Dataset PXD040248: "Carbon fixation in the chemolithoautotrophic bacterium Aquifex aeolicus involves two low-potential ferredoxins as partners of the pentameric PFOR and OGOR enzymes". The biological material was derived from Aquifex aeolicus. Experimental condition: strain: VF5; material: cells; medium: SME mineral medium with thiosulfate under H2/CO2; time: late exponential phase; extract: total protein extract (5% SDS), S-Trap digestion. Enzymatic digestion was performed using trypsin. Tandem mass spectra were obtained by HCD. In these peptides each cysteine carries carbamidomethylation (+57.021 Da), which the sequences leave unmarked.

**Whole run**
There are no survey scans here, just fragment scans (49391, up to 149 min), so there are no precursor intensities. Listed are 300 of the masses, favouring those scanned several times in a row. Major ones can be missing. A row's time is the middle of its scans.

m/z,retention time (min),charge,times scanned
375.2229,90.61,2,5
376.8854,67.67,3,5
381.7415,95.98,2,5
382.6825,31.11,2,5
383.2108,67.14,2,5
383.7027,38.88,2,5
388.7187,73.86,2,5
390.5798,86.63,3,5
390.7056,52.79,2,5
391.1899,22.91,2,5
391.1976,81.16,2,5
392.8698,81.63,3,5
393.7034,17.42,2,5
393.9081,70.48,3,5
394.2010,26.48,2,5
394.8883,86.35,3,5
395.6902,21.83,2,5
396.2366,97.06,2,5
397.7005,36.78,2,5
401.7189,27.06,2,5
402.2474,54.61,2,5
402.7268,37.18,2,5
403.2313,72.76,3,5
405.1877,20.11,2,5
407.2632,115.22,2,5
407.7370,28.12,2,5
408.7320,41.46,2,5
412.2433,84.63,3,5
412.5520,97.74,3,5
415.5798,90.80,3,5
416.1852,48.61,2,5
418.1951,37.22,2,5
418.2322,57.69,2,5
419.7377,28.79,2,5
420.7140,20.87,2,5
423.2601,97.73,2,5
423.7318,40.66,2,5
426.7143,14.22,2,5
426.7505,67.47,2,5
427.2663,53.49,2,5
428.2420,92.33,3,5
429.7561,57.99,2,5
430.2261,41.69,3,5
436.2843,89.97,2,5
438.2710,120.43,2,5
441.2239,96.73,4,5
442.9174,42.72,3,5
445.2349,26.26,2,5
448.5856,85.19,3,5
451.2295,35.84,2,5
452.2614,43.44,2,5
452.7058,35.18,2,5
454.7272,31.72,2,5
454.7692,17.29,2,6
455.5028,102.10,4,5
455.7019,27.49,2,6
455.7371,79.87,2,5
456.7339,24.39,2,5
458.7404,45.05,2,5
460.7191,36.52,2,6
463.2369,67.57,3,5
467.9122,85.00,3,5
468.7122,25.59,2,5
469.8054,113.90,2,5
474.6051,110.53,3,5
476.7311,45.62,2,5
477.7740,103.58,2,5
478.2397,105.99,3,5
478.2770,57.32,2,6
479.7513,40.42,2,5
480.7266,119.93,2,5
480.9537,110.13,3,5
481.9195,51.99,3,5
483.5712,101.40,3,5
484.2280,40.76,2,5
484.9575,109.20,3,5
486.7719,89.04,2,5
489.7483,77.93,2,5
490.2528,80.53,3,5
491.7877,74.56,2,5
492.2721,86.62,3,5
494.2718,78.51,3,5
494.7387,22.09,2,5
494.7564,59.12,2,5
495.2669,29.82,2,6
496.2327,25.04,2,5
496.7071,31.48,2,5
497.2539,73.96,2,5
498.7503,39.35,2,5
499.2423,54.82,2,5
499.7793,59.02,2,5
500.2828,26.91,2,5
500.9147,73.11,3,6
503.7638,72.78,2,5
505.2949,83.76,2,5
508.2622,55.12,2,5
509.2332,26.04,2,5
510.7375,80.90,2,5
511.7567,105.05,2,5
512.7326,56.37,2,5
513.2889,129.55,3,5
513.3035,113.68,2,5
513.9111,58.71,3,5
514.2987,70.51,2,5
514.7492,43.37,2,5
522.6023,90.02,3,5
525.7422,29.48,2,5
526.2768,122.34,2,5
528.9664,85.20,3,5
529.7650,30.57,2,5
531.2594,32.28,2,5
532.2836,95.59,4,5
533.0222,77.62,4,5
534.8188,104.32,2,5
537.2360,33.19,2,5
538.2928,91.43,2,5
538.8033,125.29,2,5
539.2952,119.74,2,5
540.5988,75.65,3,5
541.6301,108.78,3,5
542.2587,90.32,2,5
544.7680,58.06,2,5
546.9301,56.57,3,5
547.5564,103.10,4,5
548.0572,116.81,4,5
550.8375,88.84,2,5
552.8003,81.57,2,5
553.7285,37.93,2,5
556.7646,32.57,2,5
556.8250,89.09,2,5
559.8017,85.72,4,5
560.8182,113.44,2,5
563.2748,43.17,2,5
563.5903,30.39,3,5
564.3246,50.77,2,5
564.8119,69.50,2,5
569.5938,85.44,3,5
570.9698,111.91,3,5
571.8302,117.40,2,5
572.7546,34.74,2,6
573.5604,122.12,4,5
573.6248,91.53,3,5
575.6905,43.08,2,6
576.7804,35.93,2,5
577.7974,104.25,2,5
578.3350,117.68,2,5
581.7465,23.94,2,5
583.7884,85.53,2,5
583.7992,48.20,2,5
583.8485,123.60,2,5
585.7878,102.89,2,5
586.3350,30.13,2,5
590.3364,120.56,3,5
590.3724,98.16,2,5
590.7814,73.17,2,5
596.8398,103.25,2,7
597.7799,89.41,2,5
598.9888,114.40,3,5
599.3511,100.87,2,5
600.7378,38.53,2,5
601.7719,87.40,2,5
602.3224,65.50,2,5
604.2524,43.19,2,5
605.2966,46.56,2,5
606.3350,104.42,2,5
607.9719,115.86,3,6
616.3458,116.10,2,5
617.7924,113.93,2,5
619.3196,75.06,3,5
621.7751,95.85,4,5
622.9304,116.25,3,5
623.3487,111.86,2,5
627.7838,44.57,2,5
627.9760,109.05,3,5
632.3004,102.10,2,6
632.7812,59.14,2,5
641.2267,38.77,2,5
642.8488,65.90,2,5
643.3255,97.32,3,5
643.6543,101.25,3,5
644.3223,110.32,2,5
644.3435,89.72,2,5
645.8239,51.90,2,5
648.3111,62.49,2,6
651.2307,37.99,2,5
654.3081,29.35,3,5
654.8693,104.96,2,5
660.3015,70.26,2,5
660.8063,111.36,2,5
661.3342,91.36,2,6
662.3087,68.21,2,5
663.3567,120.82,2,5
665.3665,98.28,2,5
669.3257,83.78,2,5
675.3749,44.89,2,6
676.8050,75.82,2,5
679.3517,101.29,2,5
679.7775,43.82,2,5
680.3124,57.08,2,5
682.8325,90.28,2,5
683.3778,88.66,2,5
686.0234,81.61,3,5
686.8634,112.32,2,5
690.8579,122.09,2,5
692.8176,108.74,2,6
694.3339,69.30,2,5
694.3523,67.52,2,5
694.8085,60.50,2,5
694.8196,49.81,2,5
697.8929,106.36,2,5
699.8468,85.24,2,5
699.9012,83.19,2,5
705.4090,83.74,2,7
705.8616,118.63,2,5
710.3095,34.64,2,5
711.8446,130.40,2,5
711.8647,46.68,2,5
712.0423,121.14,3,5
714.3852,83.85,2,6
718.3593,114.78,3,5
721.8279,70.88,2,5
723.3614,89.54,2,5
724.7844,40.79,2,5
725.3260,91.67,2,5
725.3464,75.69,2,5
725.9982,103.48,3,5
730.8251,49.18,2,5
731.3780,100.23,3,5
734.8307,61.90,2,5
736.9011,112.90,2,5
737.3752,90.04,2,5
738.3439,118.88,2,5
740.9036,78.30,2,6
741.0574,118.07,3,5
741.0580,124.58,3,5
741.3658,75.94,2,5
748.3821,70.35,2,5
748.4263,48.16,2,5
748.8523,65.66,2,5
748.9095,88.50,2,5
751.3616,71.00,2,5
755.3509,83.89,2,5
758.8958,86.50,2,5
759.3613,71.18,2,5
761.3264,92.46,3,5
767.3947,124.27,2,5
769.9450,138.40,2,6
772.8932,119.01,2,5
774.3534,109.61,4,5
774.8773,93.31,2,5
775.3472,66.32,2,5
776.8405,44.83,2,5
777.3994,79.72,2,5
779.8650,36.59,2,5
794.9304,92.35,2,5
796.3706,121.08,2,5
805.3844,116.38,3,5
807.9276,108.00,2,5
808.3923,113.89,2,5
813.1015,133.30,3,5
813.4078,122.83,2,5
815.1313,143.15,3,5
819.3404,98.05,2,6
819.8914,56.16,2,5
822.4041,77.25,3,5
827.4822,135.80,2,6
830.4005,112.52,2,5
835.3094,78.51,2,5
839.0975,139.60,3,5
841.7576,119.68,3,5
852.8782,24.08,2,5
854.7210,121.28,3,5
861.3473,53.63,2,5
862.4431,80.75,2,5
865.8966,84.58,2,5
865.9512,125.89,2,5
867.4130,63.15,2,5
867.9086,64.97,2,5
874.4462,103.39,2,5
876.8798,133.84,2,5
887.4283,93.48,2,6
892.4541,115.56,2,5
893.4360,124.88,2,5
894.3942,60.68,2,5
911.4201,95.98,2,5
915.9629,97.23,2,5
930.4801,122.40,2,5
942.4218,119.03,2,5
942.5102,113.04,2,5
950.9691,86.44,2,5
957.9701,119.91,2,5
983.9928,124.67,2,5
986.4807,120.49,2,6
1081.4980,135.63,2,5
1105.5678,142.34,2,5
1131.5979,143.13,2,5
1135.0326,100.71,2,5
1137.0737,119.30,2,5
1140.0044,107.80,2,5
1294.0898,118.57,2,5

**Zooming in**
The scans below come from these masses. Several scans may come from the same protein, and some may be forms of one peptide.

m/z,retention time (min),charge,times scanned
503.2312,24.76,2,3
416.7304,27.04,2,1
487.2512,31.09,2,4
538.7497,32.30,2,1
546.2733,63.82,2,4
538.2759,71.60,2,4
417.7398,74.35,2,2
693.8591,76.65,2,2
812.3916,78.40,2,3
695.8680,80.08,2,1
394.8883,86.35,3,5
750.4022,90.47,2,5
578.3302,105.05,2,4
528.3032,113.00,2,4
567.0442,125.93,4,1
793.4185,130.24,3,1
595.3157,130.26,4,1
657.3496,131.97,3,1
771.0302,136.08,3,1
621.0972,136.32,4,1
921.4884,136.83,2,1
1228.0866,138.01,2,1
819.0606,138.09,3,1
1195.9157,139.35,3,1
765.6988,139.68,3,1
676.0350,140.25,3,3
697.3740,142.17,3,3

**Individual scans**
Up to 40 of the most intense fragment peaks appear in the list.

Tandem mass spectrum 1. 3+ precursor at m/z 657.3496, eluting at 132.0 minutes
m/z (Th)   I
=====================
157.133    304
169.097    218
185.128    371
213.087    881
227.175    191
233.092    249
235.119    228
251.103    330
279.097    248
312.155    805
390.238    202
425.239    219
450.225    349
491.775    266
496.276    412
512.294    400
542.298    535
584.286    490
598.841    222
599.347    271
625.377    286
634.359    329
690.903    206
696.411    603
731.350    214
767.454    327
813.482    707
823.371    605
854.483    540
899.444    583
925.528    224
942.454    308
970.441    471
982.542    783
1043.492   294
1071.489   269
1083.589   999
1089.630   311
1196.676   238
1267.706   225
Candidate: YDPDVLAITGASAALHISR (confidence 99%)
Protein: Polyribonucleotide nucleotidyltransferase (pnp, O66593)
Assigned peaks: 157.133 [int. LA-CO]; 185.128 [int. LA]; 213.087 [int. DP]; 251.103 [a2]; 279.097 [b2]; 312.155 [int. PDV]; 425.239 [int. PDVL]; 491.775 [y10²⁺]; 496.276 [int. PDVLA]; 512.294 [y4]; 542.298 [y11²⁺]; 598.841 [y12²⁺]; 599.347 [y12²⁺ M+1]; 625.377 [y5]; 634.359 [y13²⁺]; 690.903 [y14²⁺]; 696.411 [y6]; 767.454 [y7]; 854.483 [y8]; 925.528 [y9]; 982.542 [y10]; 1083.589 [y11]; 1196.676 [y12]; 1267.706 [y13]

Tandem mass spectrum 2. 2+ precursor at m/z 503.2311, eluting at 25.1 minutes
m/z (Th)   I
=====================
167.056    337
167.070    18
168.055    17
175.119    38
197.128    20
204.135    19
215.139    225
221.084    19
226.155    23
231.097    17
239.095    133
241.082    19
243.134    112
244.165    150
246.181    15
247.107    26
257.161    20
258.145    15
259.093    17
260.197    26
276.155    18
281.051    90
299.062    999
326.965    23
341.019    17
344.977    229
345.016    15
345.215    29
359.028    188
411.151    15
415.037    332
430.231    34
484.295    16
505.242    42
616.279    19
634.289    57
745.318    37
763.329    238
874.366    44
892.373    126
Candidate: LEEECTPK (confidence 99%)
Protein: Polyribonucleotide nucleotidyltransferase (pnp, O66593)
Assigned peaks: 215.139 [a2]; 226.155 [y2-H2O]; 243.134 [b2]; 244.165 [y2]; 345.215 [y3]; 505.242 [y4]; 616.279 [y5-H2O]; 634.289 [y5]; 745.318 [y6-H2O]; 763.329 [y6]; 874.366 [y7-H2O]; 892.373 [y7]

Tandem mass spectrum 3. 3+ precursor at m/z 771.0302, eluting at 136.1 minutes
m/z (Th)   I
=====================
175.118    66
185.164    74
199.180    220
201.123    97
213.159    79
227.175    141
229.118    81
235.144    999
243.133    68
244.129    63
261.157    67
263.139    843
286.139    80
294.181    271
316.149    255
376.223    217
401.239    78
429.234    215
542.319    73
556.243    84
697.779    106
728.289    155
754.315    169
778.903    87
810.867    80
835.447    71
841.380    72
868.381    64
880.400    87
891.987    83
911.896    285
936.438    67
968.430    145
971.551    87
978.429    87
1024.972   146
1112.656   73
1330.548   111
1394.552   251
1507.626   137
Candidate: YVILSDILGDEDHLGDM(+15.99)DFK (confidence 99%)
Protein: Polyribonucleotide nucleotidyltransferase (pnp, O66593)
Assigned peaks: 185.164 [int. VI-CO]; 199.180 [int. IL-CO]; 201.123 [int. LS]; 213.159 [int. VI]; 227.175 [int. IL]; 229.118 [int. DI]; 235.144 [a2]; 263.139 [b2]; 286.139 [int. LGD]; 294.181 [y2]; 316.149 [int. LSD]; 376.223 [b3]; 429.234 [int. ILSD]; 556.243 [y4]; 697.779 [y12²⁺]; 728.289 [y6]; 754.315 [y13²⁺]; 810.867 [y14²⁺]; 841.380 [y7]; 868.381 [y15²⁺]; 911.896 [y16²⁺]; 936.438 [y17-CH4SO²⁺]; 968.430 [y17²⁺]; 978.429 [y8]; 1024.972 [y18²⁺]; 1330.548 [y12-CH4SO]; 1394.552 [y12]; 1507.626 [y13]

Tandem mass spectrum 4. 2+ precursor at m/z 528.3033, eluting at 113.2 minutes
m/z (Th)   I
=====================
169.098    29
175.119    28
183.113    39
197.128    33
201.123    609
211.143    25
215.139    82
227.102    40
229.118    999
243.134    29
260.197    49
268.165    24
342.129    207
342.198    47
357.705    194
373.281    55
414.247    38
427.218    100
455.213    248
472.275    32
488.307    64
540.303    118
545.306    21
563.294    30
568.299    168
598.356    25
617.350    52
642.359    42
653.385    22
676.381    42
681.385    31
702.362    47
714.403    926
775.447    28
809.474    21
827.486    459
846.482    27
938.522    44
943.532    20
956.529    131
Candidate: VELPEDILK (confidence 99%)
Protein: Polyribonucleotide nucleotidyltransferase (pnp, O66593)
Assigned peaks: 201.123 [a2]; 211.143 [int. LP]; 215.139 [int. EL-CO]; 227.102 [int. PE]; 229.118 [b2]; 243.134 [int. EL]; 260.197 [y2]; 342.129 [int. PED]; 342.198 [b3]; 357.705 [y6²⁺]; 373.281 [y3]; 414.247 [y7²⁺]; 455.213 [int. LPED]; 488.307 [y4]; 540.303 [a5]; 568.299 [b5]; 617.350 [y5]; 714.403 [y6]; 809.474 [y7-H2O]; 827.486 [y7]; 938.522 [y8-H2O]; 956.529 [y8]

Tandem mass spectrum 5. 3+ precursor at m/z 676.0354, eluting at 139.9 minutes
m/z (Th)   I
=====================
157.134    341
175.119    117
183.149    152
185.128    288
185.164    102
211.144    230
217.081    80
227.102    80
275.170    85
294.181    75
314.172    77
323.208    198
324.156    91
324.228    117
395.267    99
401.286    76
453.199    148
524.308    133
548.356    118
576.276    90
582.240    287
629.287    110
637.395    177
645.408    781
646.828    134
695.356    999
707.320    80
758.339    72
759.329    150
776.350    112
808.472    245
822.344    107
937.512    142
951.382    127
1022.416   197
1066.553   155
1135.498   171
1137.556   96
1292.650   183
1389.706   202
Candidate: AIEPLLPPEEEYPFIIR (confidence 99%)
Protein: Polyribonucleotide nucleotidyltransferase (pnp, O66593)
Assigned peaks: 157.134 [a2]; 175.119 [y1]; 183.149 [int. PL-CO]; 185.128 [b2]; 211.144 [int. PL]; 227.102 [int. EP]; 314.172 [b3]; 323.208 [y5²⁺]; 324.156 [int. PPE]; 324.228 [int. PLL]; 401.286 [y3]; 453.199 [int. PPEE]; 524.308 [b5]; 548.356 [y4]; 582.240 [int. PPEEE]; 637.395 [b6]; 645.408 [y5]; 646.828 [y10²⁺]; 695.356 [y11²⁺]; 808.472 [y6]; 937.512 [y7]; 1066.553 [y8]; 1292.650 [y10]; 1389.706 [y11]

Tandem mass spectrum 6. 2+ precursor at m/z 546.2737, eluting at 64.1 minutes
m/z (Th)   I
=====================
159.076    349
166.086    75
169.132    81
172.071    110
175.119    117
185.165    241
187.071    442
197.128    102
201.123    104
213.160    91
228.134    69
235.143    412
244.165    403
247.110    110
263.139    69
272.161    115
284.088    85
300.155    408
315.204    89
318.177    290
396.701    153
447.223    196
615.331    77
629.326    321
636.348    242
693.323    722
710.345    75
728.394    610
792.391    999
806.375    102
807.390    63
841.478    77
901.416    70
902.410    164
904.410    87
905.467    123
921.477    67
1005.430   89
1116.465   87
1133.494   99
Candidate: DAIVM(+15.99)VEGGGK (confidence 99%)
Protein: Polyribonucleotide nucleotidyltransferase (pnp, O66593)
Assigned peaks: 159.076 [a2]; 172.071 [int. GGG]; 185.165 [int. IV-CO]; 187.071 [b2]; 213.160 [int. IV]; 247.110 [int. VM(+15.99)]; 272.161 [a3]; 300.155 [b3]; 318.177 [y4]; 396.701 [y8²⁺]; 447.223 [y5]; 629.326 [y7-CH4SO]; 693.323 [y7]; 728.394 [y8-CH4SO]; 792.391 [y8]; 841.478 [y9-CH4SO]; 905.467 [y9]

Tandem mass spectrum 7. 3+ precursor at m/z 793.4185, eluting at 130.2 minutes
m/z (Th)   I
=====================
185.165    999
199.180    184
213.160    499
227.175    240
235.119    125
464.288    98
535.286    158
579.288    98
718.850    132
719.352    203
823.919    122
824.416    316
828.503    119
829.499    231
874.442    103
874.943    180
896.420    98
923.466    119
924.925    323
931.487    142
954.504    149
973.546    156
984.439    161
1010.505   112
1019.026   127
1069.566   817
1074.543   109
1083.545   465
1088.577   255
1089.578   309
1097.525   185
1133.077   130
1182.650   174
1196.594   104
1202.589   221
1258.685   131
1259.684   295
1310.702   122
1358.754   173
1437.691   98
Candidate: IVEEFIEAHQIPEELHFAVK (confidence 99%)
Protein: Polyribonucleotide nucleotidyltransferase (pnp, O66593)
Assigned peaks: 185.165 [a2]; 213.160 [b2]; 464.288 [y4]; 535.286 [y9²⁺]; 954.504 [y16²⁺]; 1010.505 [y17-NH3²⁺]; 1019.026 [y17²⁺]; 1069.566 [y9]; 1074.543 [y18-H2O²⁺]; 1083.545 [y18²⁺]; 1133.077 [y19²⁺]; 1182.650 [y10]; 1196.594 [b10]; 1310.702 [y11]

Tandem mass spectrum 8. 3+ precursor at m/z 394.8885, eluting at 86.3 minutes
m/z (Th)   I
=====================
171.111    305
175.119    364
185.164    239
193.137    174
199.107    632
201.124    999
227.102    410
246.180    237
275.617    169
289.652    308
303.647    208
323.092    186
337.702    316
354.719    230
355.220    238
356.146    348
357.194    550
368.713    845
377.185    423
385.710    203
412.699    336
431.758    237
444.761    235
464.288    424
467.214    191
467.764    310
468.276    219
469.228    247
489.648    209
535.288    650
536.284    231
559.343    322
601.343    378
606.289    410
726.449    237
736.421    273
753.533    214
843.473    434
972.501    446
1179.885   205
Candidate: IPEELHFAVK (confidence 99%)
Protein: Polyribonucleotide nucleotidyltransferase (pnp, O66593)
Assigned peaks: 193.137 [b2-H2O]; 246.180 [y2]; 356.146 [int. PEE]; 357.194 [y9³⁺]; 464.288 [y4]; 469.228 [b4]; 535.288 [y9²⁺]; 601.343 [y5]; 606.289 [int. PEELH]; 843.473 [y7]; 972.501 [y8]

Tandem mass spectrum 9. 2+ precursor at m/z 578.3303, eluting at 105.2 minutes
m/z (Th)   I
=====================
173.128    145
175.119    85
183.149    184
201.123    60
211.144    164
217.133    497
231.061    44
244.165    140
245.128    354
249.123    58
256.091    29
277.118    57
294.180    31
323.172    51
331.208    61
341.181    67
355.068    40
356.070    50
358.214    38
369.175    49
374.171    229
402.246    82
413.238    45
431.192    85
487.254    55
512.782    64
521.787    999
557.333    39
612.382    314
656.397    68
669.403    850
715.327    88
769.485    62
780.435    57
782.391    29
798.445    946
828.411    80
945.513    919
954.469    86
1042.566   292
Candidate: IPFEGPIAGVR (confidence 99%)
Protein: Polyribonucleotide nucleotidyltransferase (pnp, O66593)
Assigned peaks: 175.119 [y1]; 183.149 [a2]; 211.144 [b2]; 217.133 [int. PF-CO]; 245.128 [int. PF]; 249.123 [int. FE-CO]; 277.118 [int. FE]; 331.208 [y3]; 358.214 [b3]; 374.171 [int. PFE]; 402.246 [y4]; 431.192 [int. PFEG]; 487.254 [b4]; 512.782 [y10-H2O²⁺]; 521.787 [y10²⁺]; 612.382 [y6]; 669.403 [y7]; 780.435 [y8-H2O]; 798.445 [y8]; 945.513 [y9]; 1042.566 [y10]

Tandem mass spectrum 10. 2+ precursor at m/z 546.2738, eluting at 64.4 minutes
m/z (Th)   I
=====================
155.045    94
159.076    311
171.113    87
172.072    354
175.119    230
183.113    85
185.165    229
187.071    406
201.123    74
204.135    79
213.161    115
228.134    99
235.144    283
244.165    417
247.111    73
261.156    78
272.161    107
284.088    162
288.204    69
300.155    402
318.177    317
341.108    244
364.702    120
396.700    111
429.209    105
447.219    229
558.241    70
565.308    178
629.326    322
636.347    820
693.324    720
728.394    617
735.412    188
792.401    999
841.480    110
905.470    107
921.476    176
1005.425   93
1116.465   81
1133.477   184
Same precursor as scan 6 and at about the same time. Recurring here: that scan's b2, b3, y4, y5, y7, y8²⁺ and y9.
Candidate: DAIVM(+15.99)VEGGGK (confidence 99%)
Protein: Polyribonucleotide nucleotidyltransferase (pnp, O66593)
Assigned peaks: 159.076 [a2]; 172.072 [int. GGG]; 185.165 [int. IV-CO]; 187.071 [b2]; 204.135 [y2]; 213.161 [int. IV]; 247.111 [int. VM(+15.99)]; 261.156 [y3]; 272.161 [a3]; 300.155 [b3]; 318.177 [y4]; 364.702 [y8-CH4SO²⁺]; 396.700 [y8²⁺]; 429.209 [y5-H2O]; 447.219 [y5]; 629.326 [y7-CH4SO]; 693.324 [y7]; 728.394 [y8-CH4SO]; 841.480 [y9-CH4SO]; 905.470 [y9]

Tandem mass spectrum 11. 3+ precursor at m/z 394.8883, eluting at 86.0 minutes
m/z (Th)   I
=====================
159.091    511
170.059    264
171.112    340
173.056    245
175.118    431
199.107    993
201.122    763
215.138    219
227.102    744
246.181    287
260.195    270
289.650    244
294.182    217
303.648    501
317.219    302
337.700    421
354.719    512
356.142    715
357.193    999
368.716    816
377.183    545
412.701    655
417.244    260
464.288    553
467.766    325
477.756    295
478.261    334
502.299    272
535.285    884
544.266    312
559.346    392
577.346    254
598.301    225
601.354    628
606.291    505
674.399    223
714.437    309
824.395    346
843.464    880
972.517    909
Same precursor as scan 8 and at about the same time. Recurring here: scan 8's y2, y4, y5, y7, y8, y9²⁺ and y9³⁺.
Candidate: IPEELHFAVK (confidence 99%)
Protein: Polyribonucleotide nucleotidyltransferase (pnp, O66593)
Assigned peaks: 246.181 [y2]; 317.219 [y3]; 357.193 [y9³⁺]; 464.288 [y4]; 477.756 [y8-H2O²⁺]; 478.261 [y8-H2O²⁺ M+1]; 535.285 [y9²⁺]; 601.354 [y5]; 606.291 [int. PEELH]; 714.437 [y6]; 843.464 [y7]; 972.517 [y8]

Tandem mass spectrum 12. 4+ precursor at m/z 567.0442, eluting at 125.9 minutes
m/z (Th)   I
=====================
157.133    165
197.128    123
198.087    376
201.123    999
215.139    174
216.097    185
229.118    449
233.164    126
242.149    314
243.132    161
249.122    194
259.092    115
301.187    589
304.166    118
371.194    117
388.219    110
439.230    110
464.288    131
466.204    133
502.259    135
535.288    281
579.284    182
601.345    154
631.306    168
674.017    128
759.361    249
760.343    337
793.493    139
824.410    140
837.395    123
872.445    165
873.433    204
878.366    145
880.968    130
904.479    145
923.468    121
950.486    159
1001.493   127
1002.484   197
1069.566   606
Relative to scan 7, the neutral mass is about 113.09 Da lighter. Recurring here: scan 7's y4, y9 and y9²⁺.
Candidate: VEEFIEAHQIPEELHFAVK (confidence 90%)
Protein: Polyribonucleotide nucleotidyltransferase (pnp, O66593)
Assigned peaks: 201.123 [y5³⁺]; 229.118 [b2]; 464.288 [y4]; 466.204 [int. EAHQ]; 535.288 [y9²⁺]; 601.345 [y5]; 880.968 [y15²⁺]; 1001.493 [b17-H2O²⁺]; 1069.566 [y9]

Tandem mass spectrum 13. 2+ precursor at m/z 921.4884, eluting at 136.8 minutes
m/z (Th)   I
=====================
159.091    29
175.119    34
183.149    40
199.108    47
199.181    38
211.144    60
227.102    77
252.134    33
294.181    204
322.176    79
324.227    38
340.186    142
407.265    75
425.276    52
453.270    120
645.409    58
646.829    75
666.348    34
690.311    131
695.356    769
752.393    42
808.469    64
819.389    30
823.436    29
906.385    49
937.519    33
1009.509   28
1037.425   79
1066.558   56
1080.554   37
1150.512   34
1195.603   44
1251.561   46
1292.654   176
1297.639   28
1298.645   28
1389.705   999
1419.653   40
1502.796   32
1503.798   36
Against scan 5, the neutral mass is about 184.12 Da lighter. Recurring here: that scan's y5, y6, y7, y8, y10, y10²⁺, y11 and y11²⁺. Shifted by that mass: that scan's b5 to 340.186 (b3 here), b6 to 453.270 (b4 here).
Candidate: EPLLPPEEEYPFIIR (confidence 99%)
Protein: Polyribonucleotide nucleotidyltransferase (pnp, O66593)
Assigned peaks: 175.119 [y1]; 183.149 [int. PL-CO]; 199.108 [a2]; 211.144 [int. PL]; 227.102 [b2]; 322.176 [b3-H2O]; 324.227 [int. PLL]; 340.186 [b3]; 425.276 [a4]; 453.270 [b4]; 645.409 [y5]; 646.829 [y10²⁺]; 695.356 [y11²⁺]; 808.469 [y6]; 937.519 [y7]; 1066.558 [y8]; 1195.603 [y9]; 1292.654 [y10]; 1389.705 [y11]; 1502.796 [y12]; 1503.798 [y12 M+1]

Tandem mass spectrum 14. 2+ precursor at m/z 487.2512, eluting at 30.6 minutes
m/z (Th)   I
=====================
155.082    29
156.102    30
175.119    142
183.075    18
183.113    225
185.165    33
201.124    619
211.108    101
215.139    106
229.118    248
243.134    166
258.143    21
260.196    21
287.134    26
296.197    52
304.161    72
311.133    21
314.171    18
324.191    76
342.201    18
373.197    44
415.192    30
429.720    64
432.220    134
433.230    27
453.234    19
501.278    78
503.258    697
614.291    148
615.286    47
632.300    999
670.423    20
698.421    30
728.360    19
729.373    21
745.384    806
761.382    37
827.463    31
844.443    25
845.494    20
Candidate: EVIEAQER (confidence 99%)
Protein: Polyribonucleotide nucleotidyltransferase (pnp, O66593)
Assigned peaks: 175.119 [y1]; 201.124 [a2]; 211.108 [b2-H2O]; 215.139 [int. IE-CO]; 229.118 [b2]; 243.134 [int. IE]; 287.134 [y2-NH3]; 304.161 [y2]; 314.171 [int. IEA]; 324.191 [b3-H2O]; 342.201 [b3]; 373.197 [y6²⁺]; 415.192 [y3-NH3]; 432.220 [y3]; 453.234 [b4-H2O]; 503.258 [y4]; 614.291 [y5-H2O]; 632.300 [y5]; 728.360 [y6-NH3]; 745.384 [y6]

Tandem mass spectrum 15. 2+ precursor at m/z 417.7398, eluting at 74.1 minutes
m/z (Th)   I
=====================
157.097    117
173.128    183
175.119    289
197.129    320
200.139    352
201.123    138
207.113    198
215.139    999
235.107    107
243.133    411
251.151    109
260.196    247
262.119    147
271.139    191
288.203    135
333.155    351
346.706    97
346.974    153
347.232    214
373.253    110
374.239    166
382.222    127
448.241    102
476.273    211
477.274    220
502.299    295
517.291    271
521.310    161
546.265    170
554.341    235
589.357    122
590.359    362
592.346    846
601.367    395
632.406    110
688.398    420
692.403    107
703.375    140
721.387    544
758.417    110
Candidate: LEAFNIK (confidence 99%)
Protein: Polyribonucleotide nucleotidyltransferase (pnp, O66593)
Assigned peaks: 215.139 [a2]; 243.133 [b2]; 260.196 [y2]; 333.155 [int. AFN]; 374.239 [y3]; 521.310 [y4]; 592.346 [y5]; 703.375 [y6-H2O]; 721.387 [y6]

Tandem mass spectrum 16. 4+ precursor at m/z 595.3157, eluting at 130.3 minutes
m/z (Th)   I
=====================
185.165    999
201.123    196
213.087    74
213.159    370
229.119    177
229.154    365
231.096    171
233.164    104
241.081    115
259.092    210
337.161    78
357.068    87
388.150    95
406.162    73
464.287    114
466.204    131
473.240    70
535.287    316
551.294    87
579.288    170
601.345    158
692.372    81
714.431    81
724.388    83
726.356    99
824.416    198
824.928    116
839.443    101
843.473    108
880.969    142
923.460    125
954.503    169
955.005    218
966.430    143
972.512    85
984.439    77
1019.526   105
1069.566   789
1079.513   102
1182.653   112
The same neutral mass as scan 7, in a different charge state and at about the same time. Shared peaks include that scan's b2, y4, y9, y9²⁺, y10 and y16²⁺.
Candidate: IVEEFIEAHQIPEELHFAVK (confidence 99%)
Protein: Polyribonucleotide nucleotidyltransferase (pnp, O66593)
Assigned peaks: 185.165 [a2]; 201.123 [int. VE-CO]; 213.159 [b2]; 229.119 [int. VE]; 229.154 [y2-NH3]; 231.096 [int. EE-CO]; 241.081 [int. EE-H2O]; 259.092 [int. EE]; 337.161 [int. AHQ]; 388.150 [int. EEF-H2O]; 406.162 [int. EEF]; 464.287 [y4]; 466.204 [int. EAHQ]; 535.287 [y9²⁺]; 601.345 [y5]; 714.431 [y6]; 724.388 [y12²⁺]; 843.473 [y7]; 880.969 [y15²⁺]; 954.503 [y16²⁺]; 955.005 [y16²⁺ M+1]; 972.512 [y8]; 1069.566 [y9]; 1182.653 [y10]

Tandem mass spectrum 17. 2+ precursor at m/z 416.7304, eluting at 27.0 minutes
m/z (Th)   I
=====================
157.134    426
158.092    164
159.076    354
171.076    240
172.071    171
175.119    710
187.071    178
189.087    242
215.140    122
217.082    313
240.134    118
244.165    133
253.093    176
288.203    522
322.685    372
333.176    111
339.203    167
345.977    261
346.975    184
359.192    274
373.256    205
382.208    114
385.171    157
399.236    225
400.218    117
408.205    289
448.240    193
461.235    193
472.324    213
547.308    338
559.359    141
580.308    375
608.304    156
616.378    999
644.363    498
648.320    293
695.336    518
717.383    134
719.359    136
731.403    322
Candidate: TDGSVVVR (confidence 99%)
Protein: Polyribonucleotide nucleotidyltransferase (pnp, O66593)
Assigned peaks: 158.092 [y1-NH3]; 175.119 [y1]; 189.087 [a2]; 217.082 [b2]; 373.256 [y3]; 472.324 [y4]; 559.359 [y5]; 616.378 [y6]; 731.403 [y7]

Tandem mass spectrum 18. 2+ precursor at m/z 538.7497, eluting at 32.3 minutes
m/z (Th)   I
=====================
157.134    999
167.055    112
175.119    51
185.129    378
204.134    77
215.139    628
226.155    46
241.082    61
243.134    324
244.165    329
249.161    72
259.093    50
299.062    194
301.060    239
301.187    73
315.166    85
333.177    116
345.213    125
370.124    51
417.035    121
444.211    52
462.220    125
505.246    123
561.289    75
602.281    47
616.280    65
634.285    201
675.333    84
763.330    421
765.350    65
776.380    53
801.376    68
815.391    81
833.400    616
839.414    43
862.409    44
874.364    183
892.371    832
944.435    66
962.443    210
Relative to scan 2, the neutral mass is about 71.04 Da heavier. Shared peaks include scan 2's y2, y3, y4, y5, y6 and y7.
Candidate: ALEEECTPK (confidence 99%)
Protein: Polyribonucleotide nucleotidyltransferase (pnp, O66593)
Assigned peaks: 157.134 [a2]; 185.129 [b2]; 226.155 [y2-H2O]; 241.082 [int. EE-H2O]; 244.165 [y2]; 259.093 [int. EE]; 345.213 [y3]; 505.246 [y4]; 616.280 [y5-H2O]; 634.285 [y5]; 763.330 [y6]; 874.364 [y7-H2O]; 892.371 [y7]
Looks chimeric with: LEGTNVEEGK/2 at m/z 538.27, with 204.134 [y2]; 243.134 [b2]; 333.177 [y3]; 462.220 [y4]; 561.289 [y5]; 675.333 [y6]; 776.380 [y7]; 833.400 [y8]; 962.443 [y9]

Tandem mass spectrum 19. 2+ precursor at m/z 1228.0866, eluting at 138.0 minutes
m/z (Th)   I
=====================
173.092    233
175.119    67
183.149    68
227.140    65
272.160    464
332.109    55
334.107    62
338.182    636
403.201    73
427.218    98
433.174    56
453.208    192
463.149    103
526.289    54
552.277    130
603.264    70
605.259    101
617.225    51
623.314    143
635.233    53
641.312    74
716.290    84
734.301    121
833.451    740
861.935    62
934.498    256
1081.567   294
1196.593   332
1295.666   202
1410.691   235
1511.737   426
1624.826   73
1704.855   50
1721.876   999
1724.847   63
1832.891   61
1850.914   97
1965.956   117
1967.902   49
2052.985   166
Candidate: TAVMSDEPITDVDFTPLAVDYR (confidence 99%)
Protein: Polyribonucleotide nucleotidyltransferase (pnp, O66593)
Assigned peaks: 173.092 [b2]; 175.119 [y1]; 272.160 [b3]; 332.109 [int. SDE]; 334.107 [int. MSD]; 338.182 [y2]; 403.201 [b4]; 427.218 [int. PITD]; 433.174 [int. VMSD]; 453.208 [y3]; 463.149 [int. MSDE]; 526.289 [int. PITDV]; 552.277 [y4]; 605.259 [b6]; 623.314 [y5]; 641.312 [int. PITDVD]; 716.290 [b7-H2O]; 734.301 [b7]; 833.451 [y7]; 934.498 [y8]; 1081.567 [y9]; 1196.593 [y10]; 1295.666 [y11]; 1410.691 [y12]; 1511.737 [y13]; 1624.826 [y14]; 1704.855 [y15-NH3]; 1721.876 [y15]; 1850.914 [y16]; 1965.956 [y17]; 2052.985 [y18]

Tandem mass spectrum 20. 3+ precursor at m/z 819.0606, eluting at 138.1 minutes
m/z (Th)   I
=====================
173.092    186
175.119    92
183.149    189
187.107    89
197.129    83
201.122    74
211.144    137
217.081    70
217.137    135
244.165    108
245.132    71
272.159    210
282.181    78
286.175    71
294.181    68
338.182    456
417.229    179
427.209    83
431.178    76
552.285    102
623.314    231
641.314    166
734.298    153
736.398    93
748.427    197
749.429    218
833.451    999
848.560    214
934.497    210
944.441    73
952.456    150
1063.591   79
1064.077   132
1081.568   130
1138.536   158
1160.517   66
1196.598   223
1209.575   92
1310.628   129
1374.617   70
The same neutral mass as scan 19, at another charge and at about the same time. The peaks in common include that scan's b7, y1, y2, y5, y7, y8, y9 and y10.
Candidate: TAVMSDEPITDVDFTPLAVDYR (confidence 99%)
Protein: Polyribonucleotide nucleotidyltransferase (pnp, O66593)
Assigned peaks: 173.092 [b2]; 175.119 [y1]; 183.149 [int. PI-CO]; 211.144 [int. PI]; 217.081 [int. TD]; 244.165 [a3]; 272.159 [b3]; 282.181 [int. PLA]; 338.182 [y2]; 417.229 [y7²⁺]; 431.178 [int. TDVD]; 623.314 [y5]; 641.314 [int. PITDVD]; 734.298 [b7]; 736.398 [y6]; 833.451 [y7]; 934.497 [y8]; 944.441 [b9]; 1081.568 [y9]; 1160.517 [b11]; 1196.598 [y10]; 1374.617 [b13]

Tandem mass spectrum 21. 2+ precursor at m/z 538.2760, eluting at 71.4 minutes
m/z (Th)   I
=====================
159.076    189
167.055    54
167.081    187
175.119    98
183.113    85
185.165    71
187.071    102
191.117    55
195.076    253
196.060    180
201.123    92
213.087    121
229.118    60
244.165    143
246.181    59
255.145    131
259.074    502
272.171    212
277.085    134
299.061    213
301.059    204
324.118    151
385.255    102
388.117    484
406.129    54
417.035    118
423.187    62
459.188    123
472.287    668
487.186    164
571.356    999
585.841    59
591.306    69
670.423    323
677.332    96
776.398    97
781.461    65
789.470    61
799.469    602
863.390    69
Relative to scan 6, the neutral mass is about 16.00 Da lighter. The peaks in common include that scan's b2. Moved by the same mass: scan 6's y7 to 677.332, y8 to 776.398.
Candidate: DAIVMVEGGGK (confidence 90%)
Protein: Polyribonucleotide nucleotidyltransferase (pnp, O66593)
Assigned peaks: 159.076 [a2]; 187.071 [b2]; 677.332 [y7]; 776.398 [y8]

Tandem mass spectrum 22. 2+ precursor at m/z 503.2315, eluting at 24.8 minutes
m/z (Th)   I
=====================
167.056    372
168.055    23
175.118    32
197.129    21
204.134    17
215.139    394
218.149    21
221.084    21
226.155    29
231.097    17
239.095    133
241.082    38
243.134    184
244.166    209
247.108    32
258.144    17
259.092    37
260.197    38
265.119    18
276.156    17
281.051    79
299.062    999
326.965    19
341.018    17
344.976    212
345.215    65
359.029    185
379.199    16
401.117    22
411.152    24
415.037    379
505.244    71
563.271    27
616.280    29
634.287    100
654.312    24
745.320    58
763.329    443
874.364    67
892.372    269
The same precursor as scan 2 and at about the same time. The peaks in common include that scan's b2, y2, y3, y4, y5, y6 and y7.
Candidate: LEEECTPK (confidence 99%)
Protein: Polyribonucleotide nucleotidyltransferase (pnp, O66593)
Assigned peaks: 215.139 [a2]; 226.155 [y2-H2O]; 243.134 [b2]; 244.166 [y2]; 345.215 [y3]; 505.244 [y4]; 616.280 [y5-H2O]; 634.287 [y5]; 745.320 [y6-H2O]; 763.329 [y6]; 874.364 [y7-H2O]; 892.372 [y7]

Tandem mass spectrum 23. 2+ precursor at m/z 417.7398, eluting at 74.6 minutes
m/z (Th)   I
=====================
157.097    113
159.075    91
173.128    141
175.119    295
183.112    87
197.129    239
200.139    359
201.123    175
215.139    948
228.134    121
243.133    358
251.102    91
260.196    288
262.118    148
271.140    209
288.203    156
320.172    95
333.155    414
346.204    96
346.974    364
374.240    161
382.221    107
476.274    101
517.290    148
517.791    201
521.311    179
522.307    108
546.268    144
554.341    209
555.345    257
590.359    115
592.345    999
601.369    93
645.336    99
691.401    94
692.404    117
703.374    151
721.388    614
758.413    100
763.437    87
The same precursor as scan 15 and at about the same time. Recurring here: that scan's b2, y2, y3, y4, y5 and y6.
Candidate: LEAFNIK (confidence 99%)
Protein: Polyribonucleotide nucleotidyltransferase (pnp, O66593)
Assigned peaks: 200.139 [int. NI-CO]; 215.139 [a2]; 228.134 [int. NI]; 243.133 [b2]; 260.196 [y2]; 262.118 [int. FN]; 333.155 [int. AFN]; 374.240 [y3]; 521.311 [y4]; 592.345 [y5]; 703.374 [y6-H2O]; 721.388 [y6]

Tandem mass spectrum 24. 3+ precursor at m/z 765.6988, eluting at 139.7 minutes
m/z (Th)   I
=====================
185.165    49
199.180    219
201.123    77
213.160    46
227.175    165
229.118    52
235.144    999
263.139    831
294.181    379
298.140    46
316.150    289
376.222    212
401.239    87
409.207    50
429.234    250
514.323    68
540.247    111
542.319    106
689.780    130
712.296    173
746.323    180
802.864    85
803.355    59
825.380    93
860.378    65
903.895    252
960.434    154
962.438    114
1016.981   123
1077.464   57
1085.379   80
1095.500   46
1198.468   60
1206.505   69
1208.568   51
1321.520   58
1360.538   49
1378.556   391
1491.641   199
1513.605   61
Against scan 3, this peptide measures about 15.99 Da lighter. The peaks in common include scan 3's b2, b3 and y2. Moved by the same mass: that scan's y4 to 540.247, y6 to 712.296, y7 to 825.380, y8 to 962.438, y12 to 1378.556.
Candidate: YVILSDILGDEDHLGDMDFK (confidence 99%)
Protein: Polyribonucleotide nucleotidyltransferase (pnp, O66593)
Assigned peaks: 185.165 [int. VI-CO]; 199.180 [int. IL-CO]; 201.123 [int. LS]; 213.160 [int. VI]; 227.175 [int. IL]; 229.118 [int. DI]; 235.144 [a2]; 263.139 [b2]; 294.181 [y2]; 298.140 [int. LSD-H2O]; 316.150 [int. LSD]; 376.222 [b3]; 409.207 [y3]; 429.234 [int. ILSD]; 540.247 [y4]; 689.780 [y12²⁺]; 712.296 [y6]; 746.323 [y13²⁺]; 802.864 [y14²⁺]; 825.380 [y7]; 860.378 [y15²⁺]; 903.895 [y16²⁺]; 960.434 [y17²⁺]; 962.438 [y8]; 1016.981 [y18²⁺]; 1077.464 [y9]; 1206.505 [y10]; 1360.538 [y12-H2O]; 1378.556 [y12]; 1491.641 [y13]

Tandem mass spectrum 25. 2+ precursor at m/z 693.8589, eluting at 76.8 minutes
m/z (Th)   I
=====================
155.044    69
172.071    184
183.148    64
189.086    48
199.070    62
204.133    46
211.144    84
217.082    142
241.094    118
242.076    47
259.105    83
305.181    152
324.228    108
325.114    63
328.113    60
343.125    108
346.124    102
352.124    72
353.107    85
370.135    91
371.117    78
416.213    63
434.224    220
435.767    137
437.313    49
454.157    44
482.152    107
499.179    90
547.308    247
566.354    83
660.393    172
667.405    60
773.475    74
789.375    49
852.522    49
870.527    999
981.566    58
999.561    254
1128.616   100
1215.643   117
Candidate: GNSEEPIIIETGK (confidence 99%)
Protein: Polyribonucleotide nucleotidyltransferase (pnp, O66593)
Assigned peaks: 155.044 [b2-NH3]; 172.071 [b2]; 183.148 [int. PI-CO]; 189.086 [int. SE-CO]; 199.070 [int. SE-H2O]; 204.133 [y2]; 211.144 [int. PI]; 217.082 [int. SE]; 241.094 [b3-H2O]; 242.076 [b3-NH3]; 259.105 [b3]; 305.181 [y3]; 324.228 [int. PII]; 328.113 [int. SEE-H2O]; 346.124 [int. SEE]; 370.135 [b4-H2O]; 371.117 [b4-NH3]; 416.213 [y4-H2O]; 434.224 [y4]; 435.767 [y8²⁺]; 437.313 [int. PIII]; 499.179 [b5-H2O]; 547.308 [y5]; 566.354 [int. PIIIE]; 660.393 [y6]; 667.405 [int. PIIIET]; 773.475 [y7]; 852.522 [y8-H2O]; 870.527 [y8]; 981.566 [y9-H2O]; 999.561 [y9]; 1128.616 [y10]; 1215.643 [y11]

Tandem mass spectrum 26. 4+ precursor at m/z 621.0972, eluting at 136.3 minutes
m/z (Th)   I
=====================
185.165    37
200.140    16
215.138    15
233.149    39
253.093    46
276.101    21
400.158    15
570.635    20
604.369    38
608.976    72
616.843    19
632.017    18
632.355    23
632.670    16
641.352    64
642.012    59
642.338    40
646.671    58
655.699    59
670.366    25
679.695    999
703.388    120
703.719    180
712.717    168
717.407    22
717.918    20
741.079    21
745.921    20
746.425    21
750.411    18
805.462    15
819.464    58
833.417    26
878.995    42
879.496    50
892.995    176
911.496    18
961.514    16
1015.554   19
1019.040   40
Candidate: VIDRPIRPLFPEGFFHDVIIT (confidence 90%)
Protein: Polyribonucleotide nucleotidyltransferase (pnp, O66593)
Assigned peaks: 185.165 [a2]; 215.138 [y2-H2O]; 233.149 [y2]; 253.093 [int. HD]; 604.369 [b10²⁺]; 616.843 [precursor-NH3⁴⁺]; 641.352 [b16³⁺]; 679.695 [b17³⁺]; 712.717 [b18³⁺]; 745.921 [b13²⁺]; 746.425 [b13²⁺ M+1]; 750.411 [b19³⁺]; 819.464 [b14²⁺]; 892.995 [b15²⁺]; 1019.040 [b17²⁺]

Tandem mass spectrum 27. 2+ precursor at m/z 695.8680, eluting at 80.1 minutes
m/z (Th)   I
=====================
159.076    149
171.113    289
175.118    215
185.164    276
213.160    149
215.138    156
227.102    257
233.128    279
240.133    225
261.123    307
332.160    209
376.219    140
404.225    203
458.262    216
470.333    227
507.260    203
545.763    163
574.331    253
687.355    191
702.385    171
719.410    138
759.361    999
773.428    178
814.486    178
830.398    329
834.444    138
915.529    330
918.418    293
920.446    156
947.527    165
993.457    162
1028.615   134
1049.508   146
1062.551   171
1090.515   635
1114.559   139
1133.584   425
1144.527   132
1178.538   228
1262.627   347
Candidate: KEADLDIVMAGTK (confidence 99%)
Protein: Polyribonucleotide nucleotidyltransferase (pnp, O66593)
Assigned peaks: 240.133 [b2-H2O]; 376.219 [y4]; 507.260 [y5]; 687.355 [precursor-NH3²⁺]; 702.385 [y7-NH3]; 719.410 [y7]; 834.444 [y8]; 947.527 [y9]; 1062.551 [y10]; 1133.584 [y11]; 1262.627 [y12]

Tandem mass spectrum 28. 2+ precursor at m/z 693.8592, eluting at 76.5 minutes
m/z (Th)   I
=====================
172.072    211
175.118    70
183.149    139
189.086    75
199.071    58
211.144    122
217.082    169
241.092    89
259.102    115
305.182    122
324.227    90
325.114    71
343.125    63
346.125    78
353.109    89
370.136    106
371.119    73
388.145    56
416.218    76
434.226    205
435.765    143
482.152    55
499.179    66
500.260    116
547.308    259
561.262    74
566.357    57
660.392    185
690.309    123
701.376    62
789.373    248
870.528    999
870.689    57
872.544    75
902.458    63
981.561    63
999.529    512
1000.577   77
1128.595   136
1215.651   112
The same precursor as scan 25 and at about the same time. Recurring here: scan 25's y3, y4, y5, y6, y8, y8²⁺, y10 and y11.
Candidate: GNSEEPIIIETGK (confidence 99%)
Protein: Polyribonucleotide nucleotidyltransferase (pnp, O66593)
Assigned peaks: 172.072 [b2]; 183.149 [int. PI-CO]; 189.086 [int. SE-CO]; 199.071 [int. SE-H2O]; 211.144 [int. PI]; 217.082 [int. SE]; 241.092 [b3-H2O]; 259.102 [b3]; 305.182 [y3]; 324.227 [int. PII]; 346.125 [int. SEE]; 370.136 [b4-H2O]; 371.119 [b4-NH3]; 388.145 [b4]; 416.218 [y4-H2O]; 434.226 [y4]; 435.765 [y8²⁺]; 499.179 [b5-H2O]; 547.308 [y5]; 566.357 [int. PIIIE]; 660.392 [y6]; 870.528 [y8]; 981.561 [y9-H2O]; 1128.595 [y10]; 1215.651 [y11]

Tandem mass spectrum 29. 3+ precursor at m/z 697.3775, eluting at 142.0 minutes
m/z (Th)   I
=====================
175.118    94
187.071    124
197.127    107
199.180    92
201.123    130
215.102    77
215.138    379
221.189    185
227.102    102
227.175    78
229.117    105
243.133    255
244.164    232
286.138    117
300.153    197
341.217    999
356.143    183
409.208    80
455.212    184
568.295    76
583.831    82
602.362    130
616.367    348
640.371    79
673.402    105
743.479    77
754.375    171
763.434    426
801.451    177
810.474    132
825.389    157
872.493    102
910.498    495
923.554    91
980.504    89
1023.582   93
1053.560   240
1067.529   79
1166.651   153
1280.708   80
Candidate: EIPEEVLADALFFGLDAIK (confidence 90%)
Protein: Polyribonucleotide nucleotidyltransferase (pnp, O66593)
Assigned peaks: 215.138 [a2]; 243.133 [b2]; 286.138 [int. GLD]; 300.153 [int. LAD]; 356.143 [int. PEE]; 455.212 [int. PEEV]; 568.295 [int. PEEVL]; 616.367 [y6]; 763.434 [y7]; 910.498 [y8]; 1023.582 [y9]; 1067.529 [b10]; 1280.708 [y12]

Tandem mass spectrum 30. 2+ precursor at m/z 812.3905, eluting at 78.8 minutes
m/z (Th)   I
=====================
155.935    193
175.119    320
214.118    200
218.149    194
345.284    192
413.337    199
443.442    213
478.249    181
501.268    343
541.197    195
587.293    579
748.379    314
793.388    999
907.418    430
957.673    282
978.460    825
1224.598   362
Candidate: VNGEFVANPTYEQR (confidence 90%)
Protein: Polyribonucleotide nucleotidyltransferase (pnp, O66593)
Assigned peaks: 175.119 [y1]; 214.118 [b2]; 793.388 [y6]; 907.418 [y7]; 978.460 [y8]; 1224.598 [y10]

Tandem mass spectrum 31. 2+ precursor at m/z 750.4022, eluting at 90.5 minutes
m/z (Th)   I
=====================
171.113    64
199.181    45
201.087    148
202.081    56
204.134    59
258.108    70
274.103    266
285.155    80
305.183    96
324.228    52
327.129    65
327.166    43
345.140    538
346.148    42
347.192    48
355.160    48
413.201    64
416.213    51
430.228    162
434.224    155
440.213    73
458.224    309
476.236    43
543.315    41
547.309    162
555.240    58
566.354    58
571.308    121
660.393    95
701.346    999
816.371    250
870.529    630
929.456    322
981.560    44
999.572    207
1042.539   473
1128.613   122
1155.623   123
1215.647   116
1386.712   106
Compared with scan 28, the neutral mass is about 113.09 Da heavier. Shared peaks include that scan's y3, y4, y5, y6, y8, y10 and y11. Shifted by that mass: scan 28's b2 to 285.155 (b3 here).
Candidate: IGNSEEPIIIETGK (confidence 99%)
Protein: Polyribonucleotide nucleotidyltransferase (pnp, O66593)
Assigned peaks: 171.113 [b2]; 204.134 [y2]; 285.155 [b3]; 305.183 [y3]; 324.228 [int. PII]; 355.160 [b4-NH3]; 416.213 [y4-H2O]; 434.224 [y4]; 547.309 [y5]; 566.354 [int. PIIIE]; 660.393 [y6]; 870.529 [y8]; 981.560 [y9-H2O]; 999.572 [y9]; 1128.613 [y10]; 1215.647 [y11]; 1386.712 [y13]
Looks chimeric with: SGEAIIIDPGAEAEK/2 at m/z 750.38, with 274.103 [b3]; 345.140 [b4]; 347.192 [y3]; 458.224 [b5]; 476.236 [y4]; 571.308 [b6]; 701.346 [y7]; 816.371 [y8]; 929.456 [y9]; 1042.539 [y10]; 1155.623 [y11]

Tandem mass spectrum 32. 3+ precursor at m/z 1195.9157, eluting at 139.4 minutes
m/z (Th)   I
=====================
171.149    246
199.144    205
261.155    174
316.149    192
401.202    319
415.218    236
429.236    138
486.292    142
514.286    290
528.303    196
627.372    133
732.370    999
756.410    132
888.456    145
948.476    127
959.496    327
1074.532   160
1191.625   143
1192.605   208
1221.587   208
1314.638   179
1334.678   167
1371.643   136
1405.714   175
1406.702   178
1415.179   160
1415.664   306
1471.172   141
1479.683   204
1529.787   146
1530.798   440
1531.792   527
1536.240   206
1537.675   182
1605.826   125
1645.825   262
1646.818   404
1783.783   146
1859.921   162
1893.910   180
Candidate: VVSDILESNGSTSMATVCGASLALFDAGVPMKDNK selected as M+1 (confidence 99%)
Protein: Polyribonucleotide nucleotidyltransferase (pnp, O66593)
Assigned peaks: 171.149 [a2]; 199.144 [b2]; 261.155 [y2]; 316.149 [int. SDI]; 401.202 [b4]; 415.218 [int. VSDI]; 429.236 [int. SDIL]; 486.292 [a5]; 514.286 [b5]; 627.372 [b6]; 732.370 [y6]; 756.410 [b7]; 888.456 [y8]; 959.496 [y9]; 1074.532 [y10]; 1221.587 [y11]; 1314.638 [y26²⁺]; 1334.678 [y12]; 1371.643 [y27²⁺]; 1405.714 [y13]; 1415.179 [y28²⁺]; 1471.172 [y29-NH3²⁺]; 1479.683 [y29²⁺]; 1536.240 [y30²⁺]; 1605.826 [y15]; 1893.910 [y18]

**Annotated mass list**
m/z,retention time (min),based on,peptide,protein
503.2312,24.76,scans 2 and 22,LEEECTPK,pnp
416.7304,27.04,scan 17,TDGSVVVR,pnp
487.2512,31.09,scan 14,EVIEAQER,pnp
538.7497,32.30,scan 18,ALEEECTPK,pnp
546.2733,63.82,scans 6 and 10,DAIVM(+15.99)VEGGGK,pnp
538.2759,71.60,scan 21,DAIVMVEGGGK,pnp
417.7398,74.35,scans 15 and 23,LEAFNIK,pnp
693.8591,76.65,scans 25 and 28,GNSEEPIIIETGK,pnp
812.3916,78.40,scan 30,VNGEFVANPTYEQR,pnp
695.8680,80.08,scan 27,KEADLDIVMAGTK,pnp
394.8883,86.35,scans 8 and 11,IPEELHFAVK,pnp
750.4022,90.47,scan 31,IGNSEEPIIIETGK,pnp
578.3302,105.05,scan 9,IPFEGPIAGVR,pnp
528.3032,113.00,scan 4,VELPEDILK,pnp
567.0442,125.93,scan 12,VEEFIEAHQIPEELHFAVK,pnp
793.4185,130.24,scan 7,IVEEFIEAHQIPEELHFAVK,pnp
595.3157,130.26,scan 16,IVEEFIEAHQIPEELHFAVK,pnp
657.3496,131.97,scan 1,YDPDVLAITGASAALHISR,pnp
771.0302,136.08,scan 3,YVILSDILGDEDHLGDM(+15.99)DFK,pnp
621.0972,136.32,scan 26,VIDRPIRPLFPEGFFHDVIIT,pnp
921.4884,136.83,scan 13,EPLLPPEEEYPFIIR,pnp
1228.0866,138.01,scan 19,TAVMSDEPITDVDFTPLAVDYR,pnp
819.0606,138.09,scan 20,TAVMSDEPITDVDFTPLAVDYR,pnp
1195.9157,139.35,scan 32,VVSDILESNGSTSMATVCGASLALFDAGVPMKDNK selected as M+1,pnp
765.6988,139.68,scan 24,YVILSDILGDEDHLGDMDFK,pnp
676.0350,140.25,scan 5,AIEPLLPPEEEYPFIIR,pnp
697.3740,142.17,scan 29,EIPEEVLADALFFGLDAIK,pnp

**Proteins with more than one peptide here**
- Scans 1, 2, 3, 4, 5, 6, 7, 8, 9, 10, 11, 12, 13, 14, 15, 16, 17, 18, 19, 20, 21, 22, 23, 24, 25, 26, 27, 28, 29, 30, 31 and 32: 23 peptides of Polyribonucleotide nucleotidyltransferase (pnp, O66593). These scans cover residues 9-22, 27-34, 43-64, 94-114, 124-153, 157-221, 236-253, 255-261, 273-292, 409-460 and 476-495 of its 775 residues.